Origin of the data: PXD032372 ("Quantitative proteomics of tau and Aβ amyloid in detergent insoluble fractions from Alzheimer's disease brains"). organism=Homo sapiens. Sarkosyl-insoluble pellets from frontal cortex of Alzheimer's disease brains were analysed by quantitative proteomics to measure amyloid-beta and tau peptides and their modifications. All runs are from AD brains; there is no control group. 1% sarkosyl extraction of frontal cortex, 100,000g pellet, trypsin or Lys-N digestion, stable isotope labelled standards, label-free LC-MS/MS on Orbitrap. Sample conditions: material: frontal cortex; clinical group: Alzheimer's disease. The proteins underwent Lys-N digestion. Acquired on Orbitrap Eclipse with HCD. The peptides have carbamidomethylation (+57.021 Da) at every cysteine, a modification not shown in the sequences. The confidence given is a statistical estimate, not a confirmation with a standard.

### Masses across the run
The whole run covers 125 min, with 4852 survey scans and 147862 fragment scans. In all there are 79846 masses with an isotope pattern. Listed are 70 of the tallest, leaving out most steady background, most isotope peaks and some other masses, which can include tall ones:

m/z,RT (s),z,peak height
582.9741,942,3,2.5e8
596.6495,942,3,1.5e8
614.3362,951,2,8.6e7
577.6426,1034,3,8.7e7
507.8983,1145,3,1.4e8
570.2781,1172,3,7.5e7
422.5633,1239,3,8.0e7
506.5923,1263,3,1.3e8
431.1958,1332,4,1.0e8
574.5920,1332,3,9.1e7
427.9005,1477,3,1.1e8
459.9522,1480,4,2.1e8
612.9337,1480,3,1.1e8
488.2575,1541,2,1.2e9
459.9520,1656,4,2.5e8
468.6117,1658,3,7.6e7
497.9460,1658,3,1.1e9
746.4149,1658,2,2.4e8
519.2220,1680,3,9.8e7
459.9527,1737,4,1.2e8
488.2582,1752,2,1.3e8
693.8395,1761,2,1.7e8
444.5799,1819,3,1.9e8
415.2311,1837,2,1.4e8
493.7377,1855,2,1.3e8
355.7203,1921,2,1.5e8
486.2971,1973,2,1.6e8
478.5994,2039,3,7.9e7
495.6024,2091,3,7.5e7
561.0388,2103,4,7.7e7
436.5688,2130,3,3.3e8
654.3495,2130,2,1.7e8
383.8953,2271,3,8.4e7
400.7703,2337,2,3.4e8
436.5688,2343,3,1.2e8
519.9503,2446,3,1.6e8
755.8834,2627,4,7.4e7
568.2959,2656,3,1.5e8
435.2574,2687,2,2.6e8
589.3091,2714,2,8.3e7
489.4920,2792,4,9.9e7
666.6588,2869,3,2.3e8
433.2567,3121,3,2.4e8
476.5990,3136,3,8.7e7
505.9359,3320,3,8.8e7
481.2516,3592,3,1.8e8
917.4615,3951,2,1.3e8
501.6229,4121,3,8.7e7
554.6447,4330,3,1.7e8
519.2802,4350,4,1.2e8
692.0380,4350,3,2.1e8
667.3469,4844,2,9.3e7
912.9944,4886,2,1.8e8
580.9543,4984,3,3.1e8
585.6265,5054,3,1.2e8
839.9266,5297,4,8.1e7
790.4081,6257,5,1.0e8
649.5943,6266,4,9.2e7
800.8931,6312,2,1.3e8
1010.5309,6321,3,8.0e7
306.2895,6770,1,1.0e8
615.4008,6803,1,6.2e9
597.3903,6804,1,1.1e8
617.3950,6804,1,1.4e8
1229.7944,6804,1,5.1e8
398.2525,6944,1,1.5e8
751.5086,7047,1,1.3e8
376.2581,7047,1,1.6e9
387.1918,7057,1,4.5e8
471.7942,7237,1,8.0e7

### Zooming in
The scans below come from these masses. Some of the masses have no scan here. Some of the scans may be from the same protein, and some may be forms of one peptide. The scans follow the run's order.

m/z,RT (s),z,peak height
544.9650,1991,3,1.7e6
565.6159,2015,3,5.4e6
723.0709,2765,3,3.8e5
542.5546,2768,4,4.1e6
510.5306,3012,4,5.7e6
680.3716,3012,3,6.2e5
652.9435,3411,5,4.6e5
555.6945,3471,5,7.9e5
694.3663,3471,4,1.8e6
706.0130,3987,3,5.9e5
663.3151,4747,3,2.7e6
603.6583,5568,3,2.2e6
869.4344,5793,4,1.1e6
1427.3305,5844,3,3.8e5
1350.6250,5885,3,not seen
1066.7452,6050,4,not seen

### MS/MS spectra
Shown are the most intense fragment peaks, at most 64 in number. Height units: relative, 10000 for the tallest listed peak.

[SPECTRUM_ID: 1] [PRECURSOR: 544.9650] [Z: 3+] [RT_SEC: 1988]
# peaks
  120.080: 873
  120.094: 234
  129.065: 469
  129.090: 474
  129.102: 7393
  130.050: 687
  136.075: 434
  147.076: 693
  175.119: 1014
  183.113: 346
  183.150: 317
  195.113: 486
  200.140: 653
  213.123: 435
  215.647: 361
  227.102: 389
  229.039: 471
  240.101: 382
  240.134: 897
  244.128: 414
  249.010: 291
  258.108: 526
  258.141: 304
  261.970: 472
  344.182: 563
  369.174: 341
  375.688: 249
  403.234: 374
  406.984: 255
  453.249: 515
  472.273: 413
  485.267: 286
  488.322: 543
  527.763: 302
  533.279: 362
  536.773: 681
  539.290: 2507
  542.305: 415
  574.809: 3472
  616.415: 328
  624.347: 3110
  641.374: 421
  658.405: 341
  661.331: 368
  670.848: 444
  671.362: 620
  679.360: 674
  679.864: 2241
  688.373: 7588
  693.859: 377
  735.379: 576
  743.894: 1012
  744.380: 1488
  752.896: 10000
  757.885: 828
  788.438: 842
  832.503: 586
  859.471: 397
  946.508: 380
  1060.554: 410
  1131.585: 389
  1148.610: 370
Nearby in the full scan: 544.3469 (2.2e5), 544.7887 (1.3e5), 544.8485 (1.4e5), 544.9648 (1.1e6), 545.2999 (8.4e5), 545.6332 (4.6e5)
Peptide: KEQVANSAFVERVR - very strong
From: Heat shock protein HSP 90-beta (HSP90AB1, P08238) (or a close relative)
Peak identities: 752.90 (y13^2), 688.37 (y12^2), 574.81 (y10^2), 624.35 (y11^2), 539.29 (y9^2), 679.86 (y12-NH3^2), 744.38 (y13-NH3^2), 175.12 (y1), 743.89 (y13-H2O^2), 240.13 (b2-H2O), 120.08 (immonium F), 788.44 (y6-NH3), 679.36 (y12-H2O^2), 258.11 (int(EQ)), 641.37 (y5-NH3), 542.31 (y4-NH3), 1060.55 (y9-NH3), 859.47 (y7-NH3), 1131.59 (y10-NH3), 946.51 (y8-NH3), 403.23 (y6^2), 1148.61 (y10), 215.65 (y3^2), 369.17 (b3-NH3), 658.41 (y5), 258.14 (b2), 485.27 (b4)

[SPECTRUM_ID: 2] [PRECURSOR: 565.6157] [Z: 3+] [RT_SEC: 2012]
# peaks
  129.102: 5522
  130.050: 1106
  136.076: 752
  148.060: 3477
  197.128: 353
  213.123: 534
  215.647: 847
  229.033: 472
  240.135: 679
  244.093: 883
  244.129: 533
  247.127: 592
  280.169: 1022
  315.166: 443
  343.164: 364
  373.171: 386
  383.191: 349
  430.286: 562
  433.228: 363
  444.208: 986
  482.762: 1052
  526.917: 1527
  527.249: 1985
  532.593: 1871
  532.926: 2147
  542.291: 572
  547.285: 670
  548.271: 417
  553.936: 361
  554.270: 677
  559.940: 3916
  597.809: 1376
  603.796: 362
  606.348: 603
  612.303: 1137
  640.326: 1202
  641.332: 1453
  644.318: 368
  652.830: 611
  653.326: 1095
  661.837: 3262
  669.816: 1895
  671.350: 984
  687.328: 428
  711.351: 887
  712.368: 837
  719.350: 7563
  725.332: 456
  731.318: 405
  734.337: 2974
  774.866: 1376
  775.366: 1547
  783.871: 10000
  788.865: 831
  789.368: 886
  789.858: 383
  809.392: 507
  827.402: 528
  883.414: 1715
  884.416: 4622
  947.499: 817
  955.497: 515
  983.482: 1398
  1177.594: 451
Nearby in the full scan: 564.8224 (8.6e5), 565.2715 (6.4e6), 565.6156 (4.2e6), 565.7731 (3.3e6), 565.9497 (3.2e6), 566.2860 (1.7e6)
Peptide: KEDQTEYLEERRV - very strong
From: Heat shock protein HSP 90-beta (HSP90AB1, P08238) (or a close relative)
Peak identities: 783.87 (y12^2), 719.35 (y11^2), 559.94 (precursor-NH3^3), 661.84 (y10^2), 775.37 (y12-H2O^2 iso1), 597.81 (y9^2), 774.87 (y12-H2O^2), 653.33 (y10-NH3^2), 482.76 (y7^2), 280.17 (y4^2), 671.35 (y5-NH3), 244.09 (int(DQ)), 215.65 (y3^2), 947.50 (y7-NH3), 136.08 (immonium Y), 240.14 (b2-H2O), 547.29 (y8^2), 652.83 (y10-H2O^2), 430.29 (y3), 731.32 (b6), 373.17 (b3)

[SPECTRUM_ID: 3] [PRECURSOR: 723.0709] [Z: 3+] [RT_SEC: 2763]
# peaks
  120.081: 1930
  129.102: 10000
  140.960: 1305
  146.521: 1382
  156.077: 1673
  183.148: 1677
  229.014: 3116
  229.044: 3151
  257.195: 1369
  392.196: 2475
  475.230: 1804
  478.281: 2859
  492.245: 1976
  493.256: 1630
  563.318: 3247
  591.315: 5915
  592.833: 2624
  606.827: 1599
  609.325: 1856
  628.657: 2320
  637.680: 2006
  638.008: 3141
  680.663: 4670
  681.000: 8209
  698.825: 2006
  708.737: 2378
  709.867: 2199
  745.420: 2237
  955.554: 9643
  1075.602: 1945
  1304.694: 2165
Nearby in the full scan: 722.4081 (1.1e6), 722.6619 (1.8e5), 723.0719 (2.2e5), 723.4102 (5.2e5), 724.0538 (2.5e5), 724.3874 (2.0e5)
Peptide: KKHLEINPDHPIVETLRQ - strong
From: Heat shock protein HSP 90-beta (HSP90AB1, P08238)
Peak identities: 129.10 (b2^2), 955.55 (y8), 478.28 (y8^2), 745.42 (y6), 709.87 (y12^2), 1304.69 (y11), 606.83 (b10^2), 257.20 (b2)

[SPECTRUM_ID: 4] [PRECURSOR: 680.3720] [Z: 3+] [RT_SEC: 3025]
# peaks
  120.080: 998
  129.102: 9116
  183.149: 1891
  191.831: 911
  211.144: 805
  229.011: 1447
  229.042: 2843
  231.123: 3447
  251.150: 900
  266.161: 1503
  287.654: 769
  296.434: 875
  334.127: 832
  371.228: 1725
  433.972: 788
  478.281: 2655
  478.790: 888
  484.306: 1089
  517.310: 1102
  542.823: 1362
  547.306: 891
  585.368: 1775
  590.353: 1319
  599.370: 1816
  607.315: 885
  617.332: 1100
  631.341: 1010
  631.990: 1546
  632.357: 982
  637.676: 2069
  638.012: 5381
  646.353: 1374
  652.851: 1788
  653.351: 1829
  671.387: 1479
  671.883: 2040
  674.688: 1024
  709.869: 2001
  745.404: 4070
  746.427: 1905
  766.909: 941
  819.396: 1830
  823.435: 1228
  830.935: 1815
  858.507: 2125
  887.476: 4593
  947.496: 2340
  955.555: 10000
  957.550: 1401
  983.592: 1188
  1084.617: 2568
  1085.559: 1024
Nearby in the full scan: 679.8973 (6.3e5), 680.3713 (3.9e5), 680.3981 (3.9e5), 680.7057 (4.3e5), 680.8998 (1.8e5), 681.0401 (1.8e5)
Relative to scan 3, the neutral mass is about 128.10 Da lighter. Recurring here: that scan's y8, y8^2 and y12^2.
Peptide: KHLEINPDHPIVETLRQ - very strong
From: Heat shock protein HSP 90-beta (HSP90AB1, P08238)
Peak identities: 955.56 (y8), 887.48 (y15^2), 478.28 (y8^2), 947.50 (b8), 858.51 (y7), 637.68 (y16^3), 709.87 (y12^2), 653.35 (y11^2 iso1), 830.94 (y14^2), 652.85 (y11^2), 266.16 (b2), 646.35 (y5), 517.31 (y4), 674.69 (precursor-NH3^3)

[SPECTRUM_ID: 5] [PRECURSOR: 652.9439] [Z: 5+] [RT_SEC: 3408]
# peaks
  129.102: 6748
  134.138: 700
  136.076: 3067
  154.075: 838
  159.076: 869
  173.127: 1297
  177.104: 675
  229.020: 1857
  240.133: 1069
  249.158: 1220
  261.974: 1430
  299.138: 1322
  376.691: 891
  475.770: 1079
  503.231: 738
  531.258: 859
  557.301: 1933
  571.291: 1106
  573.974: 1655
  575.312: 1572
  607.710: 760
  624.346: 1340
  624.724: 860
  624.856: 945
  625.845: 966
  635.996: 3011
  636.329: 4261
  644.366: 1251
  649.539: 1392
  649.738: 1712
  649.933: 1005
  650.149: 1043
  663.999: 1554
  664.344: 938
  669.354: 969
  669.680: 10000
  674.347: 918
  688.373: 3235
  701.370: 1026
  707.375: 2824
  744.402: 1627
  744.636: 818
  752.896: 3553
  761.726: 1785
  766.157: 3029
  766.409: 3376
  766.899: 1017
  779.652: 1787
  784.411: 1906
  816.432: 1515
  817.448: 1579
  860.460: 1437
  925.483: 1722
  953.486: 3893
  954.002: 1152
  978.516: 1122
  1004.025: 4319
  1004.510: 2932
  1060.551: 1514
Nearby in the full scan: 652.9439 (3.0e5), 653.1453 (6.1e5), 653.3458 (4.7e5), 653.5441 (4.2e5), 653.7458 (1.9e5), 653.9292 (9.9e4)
Against scan 1, the neutral mass is about 1627.81 Da heavier. The peaks in common include scan 1's y11^2, y12^2 and y13^2.
Peptide: KETQKSIYYITGESKEQVANSAFVERVR - strong
From: Heat shock protein HSP 90-beta (HSP90AB1, P08238)
Peak identities: 669.68 (y18^3), 1004.03 (y18^2), 636.33 (y17^3 iso1), 953.49 (y17^2), 752.90 (y13^2), 688.37 (y12^2), 136.08 (immonium Y), 636.00 (y17^3), 707.38 (y19^3), 761.73 (y20^3), 925.48 (y24^3), 649.74 (precursor-NH3^5 iso1), 573.97 (y15^3), 1060.55 (y19^2), 860.46 (y15^2), 649.54 (precursor-NH3^5), 624.35 (y11^2), 978.52 (b8), 571.29 (b9^2), 240.13 (b2-H2O), 669.35 (b11-H2O^2), 159.08 (int(TG))

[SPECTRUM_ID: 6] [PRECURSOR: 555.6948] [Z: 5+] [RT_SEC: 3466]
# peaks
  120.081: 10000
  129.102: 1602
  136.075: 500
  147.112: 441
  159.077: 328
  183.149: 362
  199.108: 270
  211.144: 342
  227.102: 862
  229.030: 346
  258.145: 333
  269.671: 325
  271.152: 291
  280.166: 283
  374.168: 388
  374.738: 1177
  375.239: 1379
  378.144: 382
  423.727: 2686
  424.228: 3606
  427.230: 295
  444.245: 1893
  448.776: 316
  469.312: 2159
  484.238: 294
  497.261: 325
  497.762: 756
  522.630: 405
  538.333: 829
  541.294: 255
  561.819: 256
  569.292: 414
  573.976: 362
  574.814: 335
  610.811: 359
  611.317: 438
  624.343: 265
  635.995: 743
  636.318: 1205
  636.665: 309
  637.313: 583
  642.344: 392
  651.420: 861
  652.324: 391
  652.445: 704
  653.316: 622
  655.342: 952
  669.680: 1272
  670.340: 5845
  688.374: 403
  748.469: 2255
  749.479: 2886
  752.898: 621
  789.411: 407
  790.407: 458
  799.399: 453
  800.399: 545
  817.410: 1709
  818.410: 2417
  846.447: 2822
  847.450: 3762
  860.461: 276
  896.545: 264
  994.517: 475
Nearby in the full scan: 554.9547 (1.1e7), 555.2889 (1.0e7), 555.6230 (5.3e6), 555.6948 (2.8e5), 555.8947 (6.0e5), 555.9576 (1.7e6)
Against scan 5, this peptide measures about 486.25 Da lighter. Shared peaks include scan 5's y11^2, y12^2, y13^2, y15^2, y15^3, y17^3 and y18^3.
Peptide: KSIYYITGESKEQVANSAFVERVR - strong
From: Heat shock protein HSP 90-beta (HSP90AB1, P08238)
Peak identities: 120.08 (immonium F), 424.23 (b11^3), 669.68 (y18^3), 655.34 (b5), 636.00 (y17^3), 752.90 (y13^2), 136.08 (immonium Y), 688.37 (y12^2), 573.98 (y15^3), 574.81 (y10^2), 280.17 (y4^2), 860.46 (y15^2), 199.11 (b2-NH3), 624.34 (y11^2)

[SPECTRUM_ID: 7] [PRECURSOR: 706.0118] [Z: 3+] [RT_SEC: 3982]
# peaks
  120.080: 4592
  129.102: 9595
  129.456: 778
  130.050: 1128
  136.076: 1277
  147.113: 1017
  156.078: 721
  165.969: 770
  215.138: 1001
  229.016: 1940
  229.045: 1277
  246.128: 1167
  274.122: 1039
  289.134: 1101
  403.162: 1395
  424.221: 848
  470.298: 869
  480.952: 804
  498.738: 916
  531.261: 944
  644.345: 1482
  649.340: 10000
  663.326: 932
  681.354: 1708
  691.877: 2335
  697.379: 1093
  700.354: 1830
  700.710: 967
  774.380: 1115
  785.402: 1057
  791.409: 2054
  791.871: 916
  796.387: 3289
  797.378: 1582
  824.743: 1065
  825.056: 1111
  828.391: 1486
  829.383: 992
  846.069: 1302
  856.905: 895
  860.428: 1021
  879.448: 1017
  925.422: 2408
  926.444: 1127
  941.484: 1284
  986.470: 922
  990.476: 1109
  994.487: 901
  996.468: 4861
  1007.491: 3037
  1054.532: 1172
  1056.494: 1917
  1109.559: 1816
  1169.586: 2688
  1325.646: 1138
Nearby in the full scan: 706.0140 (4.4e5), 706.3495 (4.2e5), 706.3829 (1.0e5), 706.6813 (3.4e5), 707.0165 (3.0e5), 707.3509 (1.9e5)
Peptide: KCLELFSELAEDKENYK - very strong
From: Heat shock protein HSP 90-beta (HSP90AB1, P08238)
Peak identities: 129.10 (y1-H2O), 996.47 (y8), 120.08 (immonium F), 796.39 (y6), 1007.49 (b8), 925.42 (y7), 791.41 (b6), 1109.56 (y9), 681.35 (y5), 644.35 (b5), 136.08 (immonium Y), 1325.65 (y11), 774.38 (b6-NH3), 990.48 (b8-NH3), 289.13 (b2), 860.43 (b7-H2O), 147.11 (y1), 531.26 (b4), 663.33 (y11^2), 498.74 (y8^2), 994.49 (y16^2), 424.22 (y3)

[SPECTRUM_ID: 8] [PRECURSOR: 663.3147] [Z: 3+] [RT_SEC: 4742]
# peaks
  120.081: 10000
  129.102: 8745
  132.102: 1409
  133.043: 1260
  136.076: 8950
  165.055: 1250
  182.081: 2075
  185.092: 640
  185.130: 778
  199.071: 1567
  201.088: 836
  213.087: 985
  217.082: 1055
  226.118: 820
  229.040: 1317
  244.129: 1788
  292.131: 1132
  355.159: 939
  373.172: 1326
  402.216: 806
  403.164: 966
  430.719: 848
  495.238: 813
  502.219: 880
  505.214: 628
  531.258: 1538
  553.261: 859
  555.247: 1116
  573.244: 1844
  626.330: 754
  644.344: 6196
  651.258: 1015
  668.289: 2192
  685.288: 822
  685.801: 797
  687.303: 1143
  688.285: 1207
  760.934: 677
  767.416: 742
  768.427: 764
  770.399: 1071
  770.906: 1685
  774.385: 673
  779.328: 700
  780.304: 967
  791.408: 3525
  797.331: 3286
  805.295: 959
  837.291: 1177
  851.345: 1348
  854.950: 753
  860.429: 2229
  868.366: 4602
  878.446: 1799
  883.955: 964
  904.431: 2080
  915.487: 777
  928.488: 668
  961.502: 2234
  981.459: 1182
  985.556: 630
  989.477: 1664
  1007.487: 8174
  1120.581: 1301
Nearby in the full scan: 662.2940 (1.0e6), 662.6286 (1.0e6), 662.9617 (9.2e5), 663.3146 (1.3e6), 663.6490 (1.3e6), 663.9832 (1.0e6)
Against scan 7, the neutral mass is about 128.09 Da lighter. The peaks in common include that scan's b4, b5, b6 and b8. Moved by the same mass: scan 7's y5 to 553.26 (y4 here), y6 to 668.29 (y5 here), y7 to 797.33 (y6 here), y8 to 868.37 (y7 here), y9 to 981.46 (y8 here).
Peptide: KCLELFSELAEDKENY - very strong
From: Heat shock protein HSP 90-beta (HSP90AB1, P08238)
Peak identities: 120.08 (immonium F), 136.08 (immonium Y), 1007.49 (b8), 644.34 (b5), 868.37 (y7), 791.41 (b6), 797.33 (y6), 860.43 (b7-H2O), 668.29 (y5), 182.08 (y1), 878.45 (b7), 244.13 (int(DK)), 989.48 (b8-H2O), 199.07 (int(SE-H2O)), 531.26 (b4), 851.35 (y7-NH3), 373.17 (int(EDK)), 1120.58 (b9), 133.04 (immonium C(cam)), 981.46 (y8), 217.08 (int(SE)), 651.26 (y5-NH3), 780.30 (y6-NH3), 403.16 (int(CLE)), 355.16 (int(EDK-H2O)), 553.26 (y4), 430.72 (b7-H2O^2), 201.09 (int(AE)), 495.24 (b8-H2O^2), 402.22 (b3), 185.13 (int(LA)), 626.33 (b5-H2O), 779.33 (y6-H2O), 774.39 (b6-NH3)

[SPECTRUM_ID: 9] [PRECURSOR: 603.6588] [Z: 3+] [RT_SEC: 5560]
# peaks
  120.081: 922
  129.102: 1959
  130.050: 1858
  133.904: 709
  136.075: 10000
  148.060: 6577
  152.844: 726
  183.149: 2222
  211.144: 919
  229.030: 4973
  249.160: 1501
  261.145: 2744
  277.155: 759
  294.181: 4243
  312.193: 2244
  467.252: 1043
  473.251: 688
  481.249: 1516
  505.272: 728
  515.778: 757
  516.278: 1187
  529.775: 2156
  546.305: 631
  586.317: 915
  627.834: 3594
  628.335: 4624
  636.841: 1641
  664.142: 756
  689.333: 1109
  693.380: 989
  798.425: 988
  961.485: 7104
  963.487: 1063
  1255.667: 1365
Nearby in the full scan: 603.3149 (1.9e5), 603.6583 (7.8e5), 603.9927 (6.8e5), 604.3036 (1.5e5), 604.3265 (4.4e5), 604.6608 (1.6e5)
Peptide: KHSQFIGYPITLYLE - weak / KHSQFLGYPITLYLE - weak
From: Heat shock protein HSP 90-beta (HSP90AB1, P08238) (or a close relative)
Peak identities, assuming the first: 136.08 (immonium Y), 961.49 (b8), 148.06 (y1), 628.34 (b11-NH3^2), 294.18 (int(PIT-H2O)), 627.83 (b11-H2O^2), 261.15 (y2), 312.19 (int(PIT)), 183.15 (int(PI-CO)), 529.78 (b9^2), 130.05 (y1-H2O), 636.84 (b11^2), 481.25 (b4), 249.16 (int(LY-CO)), 693.38 (b12^2), 798.43 (b7), 120.08 (immonium F), 211.14 (int(PI)), 586.32 (b10^2), 277.16 (int(LY))

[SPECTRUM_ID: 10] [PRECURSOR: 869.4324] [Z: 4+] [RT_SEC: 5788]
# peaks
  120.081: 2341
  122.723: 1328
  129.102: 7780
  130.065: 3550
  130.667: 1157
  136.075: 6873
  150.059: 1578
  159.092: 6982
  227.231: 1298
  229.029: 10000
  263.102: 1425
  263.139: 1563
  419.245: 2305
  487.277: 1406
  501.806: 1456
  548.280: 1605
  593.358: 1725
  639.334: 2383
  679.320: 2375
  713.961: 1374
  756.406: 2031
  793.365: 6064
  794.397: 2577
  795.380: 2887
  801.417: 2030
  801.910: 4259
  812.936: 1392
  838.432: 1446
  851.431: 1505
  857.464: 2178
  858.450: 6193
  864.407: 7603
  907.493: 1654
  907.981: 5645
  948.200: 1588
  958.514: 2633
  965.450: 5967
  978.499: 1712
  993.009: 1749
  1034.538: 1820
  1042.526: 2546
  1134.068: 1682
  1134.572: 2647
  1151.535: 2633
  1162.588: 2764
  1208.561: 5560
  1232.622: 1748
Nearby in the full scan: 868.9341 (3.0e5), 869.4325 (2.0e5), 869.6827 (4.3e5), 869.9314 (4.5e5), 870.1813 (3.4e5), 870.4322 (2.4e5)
Peptide: KVTISNRLVSSPCCIVTSTYGWTANMERIM - very strong
From: Heat shock protein HSP 90-beta (HSP90AB1, P08238)
Peak identities: 864.41 (y7), 159.09 (immonium W), 136.08 (immonium Y), 858.45 (b15^2), 793.37 (y6), 965.45 (y8), 907.98 (b16^2), 1208.56 (y10), 801.91 (b14^2), 1162.59 (b21^2), 1134.57 (b20^2 iso1), 958.51 (b17^2), 1151.54 (y9), 639.33 (b17^3), 679.32 (y5), 419.25 (y3), 993.01 (b18-H2O^2), 593.36 (b11^2), 1134.07 (b20^2), 548.28 (y4), 150.06 (y1), 263.14 (y2)

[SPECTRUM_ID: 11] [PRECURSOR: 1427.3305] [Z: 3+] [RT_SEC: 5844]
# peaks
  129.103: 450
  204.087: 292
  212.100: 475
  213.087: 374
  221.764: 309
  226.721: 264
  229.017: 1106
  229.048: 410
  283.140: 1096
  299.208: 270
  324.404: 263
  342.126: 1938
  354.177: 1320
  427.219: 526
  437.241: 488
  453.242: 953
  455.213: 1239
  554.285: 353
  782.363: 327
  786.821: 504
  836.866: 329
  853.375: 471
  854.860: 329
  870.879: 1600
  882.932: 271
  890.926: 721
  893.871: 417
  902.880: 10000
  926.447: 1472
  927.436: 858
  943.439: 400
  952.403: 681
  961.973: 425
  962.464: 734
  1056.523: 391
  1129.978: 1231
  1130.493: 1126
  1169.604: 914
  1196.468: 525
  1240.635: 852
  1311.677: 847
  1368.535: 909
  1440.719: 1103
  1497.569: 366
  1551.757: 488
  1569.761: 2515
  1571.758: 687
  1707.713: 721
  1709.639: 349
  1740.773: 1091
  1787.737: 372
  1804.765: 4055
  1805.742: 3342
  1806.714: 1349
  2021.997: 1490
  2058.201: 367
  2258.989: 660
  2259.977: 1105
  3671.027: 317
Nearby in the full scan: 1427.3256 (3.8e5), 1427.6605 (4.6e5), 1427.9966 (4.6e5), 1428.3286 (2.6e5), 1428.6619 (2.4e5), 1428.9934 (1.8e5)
Peptide: KLGLGIDEDEVAAEEPNAAVPDEIPPLEGDEDASRM(ox)EEVD - strong
From: Heat shock protein HSP 90-beta (HSP90AB1, P08238)
Peak identities: 902.88 (y16^2), 1804.77 (y16), 1569.76 (b15), 342.13 (int(PDE)), 870.88 (y16-CH4SO^2), 2022.00 (b20), 926.45 (b18^2), 354.18 (int(PNAA)), 455.21 (int(PDEI)), 1129.98 (y20^2), 2259.98 (y20 iso1), 1440.72 (b14), 283.14 (int(PNA)), 453.24 (int(PNAAV)), 1169.60 (b11), 1368.54 (y12), 1240.64 (b12), 1311.68 (b13), 890.93 (b17^2), 1707.71 (y15), 952.40 (y8), 2258.99 (y20), 1196.47 (y10), 437.24 (int(EIPP)), 1551.76 (b15-H2O), 961.97 (b19^2), 893.87 (y16-H2O^2), 213.09 (int(PD)), 1787.74 (y16-NH3), 1497.57 (y13), 299.21 (b3)

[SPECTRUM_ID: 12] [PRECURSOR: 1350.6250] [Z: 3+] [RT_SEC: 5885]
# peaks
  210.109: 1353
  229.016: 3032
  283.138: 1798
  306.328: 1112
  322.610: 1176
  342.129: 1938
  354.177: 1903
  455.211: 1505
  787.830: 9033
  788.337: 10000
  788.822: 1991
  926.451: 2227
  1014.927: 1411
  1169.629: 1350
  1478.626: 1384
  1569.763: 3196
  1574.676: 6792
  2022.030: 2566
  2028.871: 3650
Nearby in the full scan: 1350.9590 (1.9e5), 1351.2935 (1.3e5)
Relative to scan 11, this peptide measures about 230.12 Da lighter. Shared peaks include that scan's b15, b18^2 and b20. Shifted by that mass, divided by the ion's charge: that scan's y16 to 1574.68 (y14 here), y16^2 to 787.83 (y14^2 here), y20 to 2028.87 (y18 here), y20^2 to 1014.93 (y18^2 here).
Peptide: KLGLGIDEDEVAAEEPNAAVPDEIPPLEGDEDASRMEE - weak
From: Heat shock protein HSP 90-beta (HSP90AB1, P08238), if the peptide is right
Peak identities: 788.34 (y14^2 iso1), 787.83 (y14^2), 1574.68 (y14), 2028.87 (y18), 1569.76 (b15), 2022.03 (b20), 926.45 (b18^2), 342.13 (int(PDE)), 354.18 (int(PNAA)), 283.14 (int(PNA)), 455.21 (int(PDEI)), 1014.93 (y18^2)

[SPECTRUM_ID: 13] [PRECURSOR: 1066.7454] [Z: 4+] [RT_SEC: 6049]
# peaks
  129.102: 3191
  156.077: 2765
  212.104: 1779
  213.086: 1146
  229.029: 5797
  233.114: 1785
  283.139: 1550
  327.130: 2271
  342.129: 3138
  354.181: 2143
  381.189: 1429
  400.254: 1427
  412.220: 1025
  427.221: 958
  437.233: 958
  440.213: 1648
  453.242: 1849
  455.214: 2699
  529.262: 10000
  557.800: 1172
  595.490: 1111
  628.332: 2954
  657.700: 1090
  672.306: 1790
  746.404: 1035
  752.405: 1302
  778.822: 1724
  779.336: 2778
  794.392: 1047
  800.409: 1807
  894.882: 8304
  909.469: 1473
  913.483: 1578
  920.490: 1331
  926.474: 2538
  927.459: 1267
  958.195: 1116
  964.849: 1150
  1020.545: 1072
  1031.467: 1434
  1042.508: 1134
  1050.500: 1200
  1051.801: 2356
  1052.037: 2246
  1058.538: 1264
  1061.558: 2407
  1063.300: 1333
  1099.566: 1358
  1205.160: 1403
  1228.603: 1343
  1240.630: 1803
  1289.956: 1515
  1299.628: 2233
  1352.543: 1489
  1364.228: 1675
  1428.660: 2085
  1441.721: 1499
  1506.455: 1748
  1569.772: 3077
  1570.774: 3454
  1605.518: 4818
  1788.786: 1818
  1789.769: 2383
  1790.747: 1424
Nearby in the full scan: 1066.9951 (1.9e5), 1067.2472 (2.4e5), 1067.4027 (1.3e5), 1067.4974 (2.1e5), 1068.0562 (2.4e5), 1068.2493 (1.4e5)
Compared with scan 11, the neutral mass is about 16.02 Da lighter. The peaks in common include scan 11's b12 and b15. Moved by the same mass, divided by the ion's charge: scan 11's y12 to 1352.54, y16 to 1788.79, y16^2 to 894.88.
Peptide: KLGLGIDEDEVAAEEPNAAVPDEIPPLEGDEDASRMEEVD - weak
From: Heat shock protein HSP 90-beta (HSP90AB1, P08238), if the peptide is right
Peak identities: 894.88 (y16^2), 1570.77 (b15 iso1), 1569.77 (b15), 1788.79 (y16), 1240.63 (b12), 233.11 (y2), 1352.54 (y12)

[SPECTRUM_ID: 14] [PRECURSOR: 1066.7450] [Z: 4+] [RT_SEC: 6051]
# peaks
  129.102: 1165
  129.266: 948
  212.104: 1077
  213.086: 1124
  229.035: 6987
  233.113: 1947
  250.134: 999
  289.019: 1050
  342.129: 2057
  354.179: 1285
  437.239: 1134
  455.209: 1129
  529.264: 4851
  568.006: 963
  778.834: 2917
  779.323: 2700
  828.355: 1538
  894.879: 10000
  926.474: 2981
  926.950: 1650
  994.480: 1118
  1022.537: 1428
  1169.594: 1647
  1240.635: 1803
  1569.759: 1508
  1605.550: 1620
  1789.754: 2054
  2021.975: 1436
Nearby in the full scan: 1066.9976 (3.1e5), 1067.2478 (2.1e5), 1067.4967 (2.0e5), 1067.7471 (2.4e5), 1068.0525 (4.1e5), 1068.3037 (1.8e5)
Against scan 11, the neutral mass is about 16.02 Da lighter. Recurring here: scan 11's b11, b12, b15 and b20. Shifted by that mass, divided by the ion's charge: scan 11's y16^2 to 894.88.
Peptide: KLGLGIDEDEVAAEEPNAAVPDEIPPLEGDEDASRMEEVD - weak
From: Heat shock protein HSP 90-beta (HSP90AB1, P08238), if the peptide is right
Peak identities: 894.88 (y16^2), 342.13 (int(PDE)), 233.11 (y2), 1240.64 (b12), 1169.59 (b11), 1569.76 (b15), 2021.98 (b20), 437.24 (int(EIPP)), 455.21 (int(PDEI))

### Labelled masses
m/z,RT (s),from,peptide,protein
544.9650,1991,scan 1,KEQVANSAFVERVR,HSP90AB1 (or a close relative)
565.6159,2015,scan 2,KEDQTEYLEERRV,HSP90AB1 (or a close relative)
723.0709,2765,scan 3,KKHLEINPDHPIVETLRQ,HSP90AB1
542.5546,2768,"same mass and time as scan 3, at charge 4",KKHLEINPDHPIVETLRQ,HSP90AB1
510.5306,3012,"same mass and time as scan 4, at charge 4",KHLEINPDHPIVETLRQ,HSP90AB1
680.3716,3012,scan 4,KHLEINPDHPIVETLRQ,HSP90AB1
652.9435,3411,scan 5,KETQKSIYYITGESKEQVANSAFVERVR,HSP90AB1
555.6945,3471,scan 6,KSIYYITGESKEQVANSAFVERVR,HSP90AB1
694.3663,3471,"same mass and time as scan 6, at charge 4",KSIYYITGESKEQVANSAFVERVR,HSP90AB1
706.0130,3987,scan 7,KCLELFSELAEDKENYK,HSP90AB1
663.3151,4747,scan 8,KCLELFSELAEDKENY,HSP90AB1
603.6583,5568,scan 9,KHSQFIGYPITLYLE (I or L uncertain),HSP90AB1 (or a close relative)
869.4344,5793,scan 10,KVTISNRLVSSPCCIVTSTYGWTANMERIM,HSP90AB1
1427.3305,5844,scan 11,KLGLGIDEDEVAAEEPNAAVPDEIPPLEGDEDASRM(ox)EEVD,HSP90AB1
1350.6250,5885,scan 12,KLGLGIDEDEVAAEEPNAAVPDEIPPLEGDEDASRMEE (uncertain),"HSP90AB1, if the peptide is right"
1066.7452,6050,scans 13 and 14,KLGLGIDEDEVAAEEPNAAVPDEIPPLEGDEDASRMEEVD (uncertain),"HSP90AB1, if the peptide is right"

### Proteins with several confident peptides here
- Scans 1, 2, 3, 4, 5, 6, 7, 8, 9, 10 and 11: 11 peptides of Heat shock protein HSP 90-beta (HSP90AB1, P08238). These scans cover residues 186-198, 204-218, 411-427, 477-504, 577-606, 623-640 and 685-724 of its 724 residues. 3 of the peptides could also come from a close relative. Scans 12, 13 and 14 may belong here too.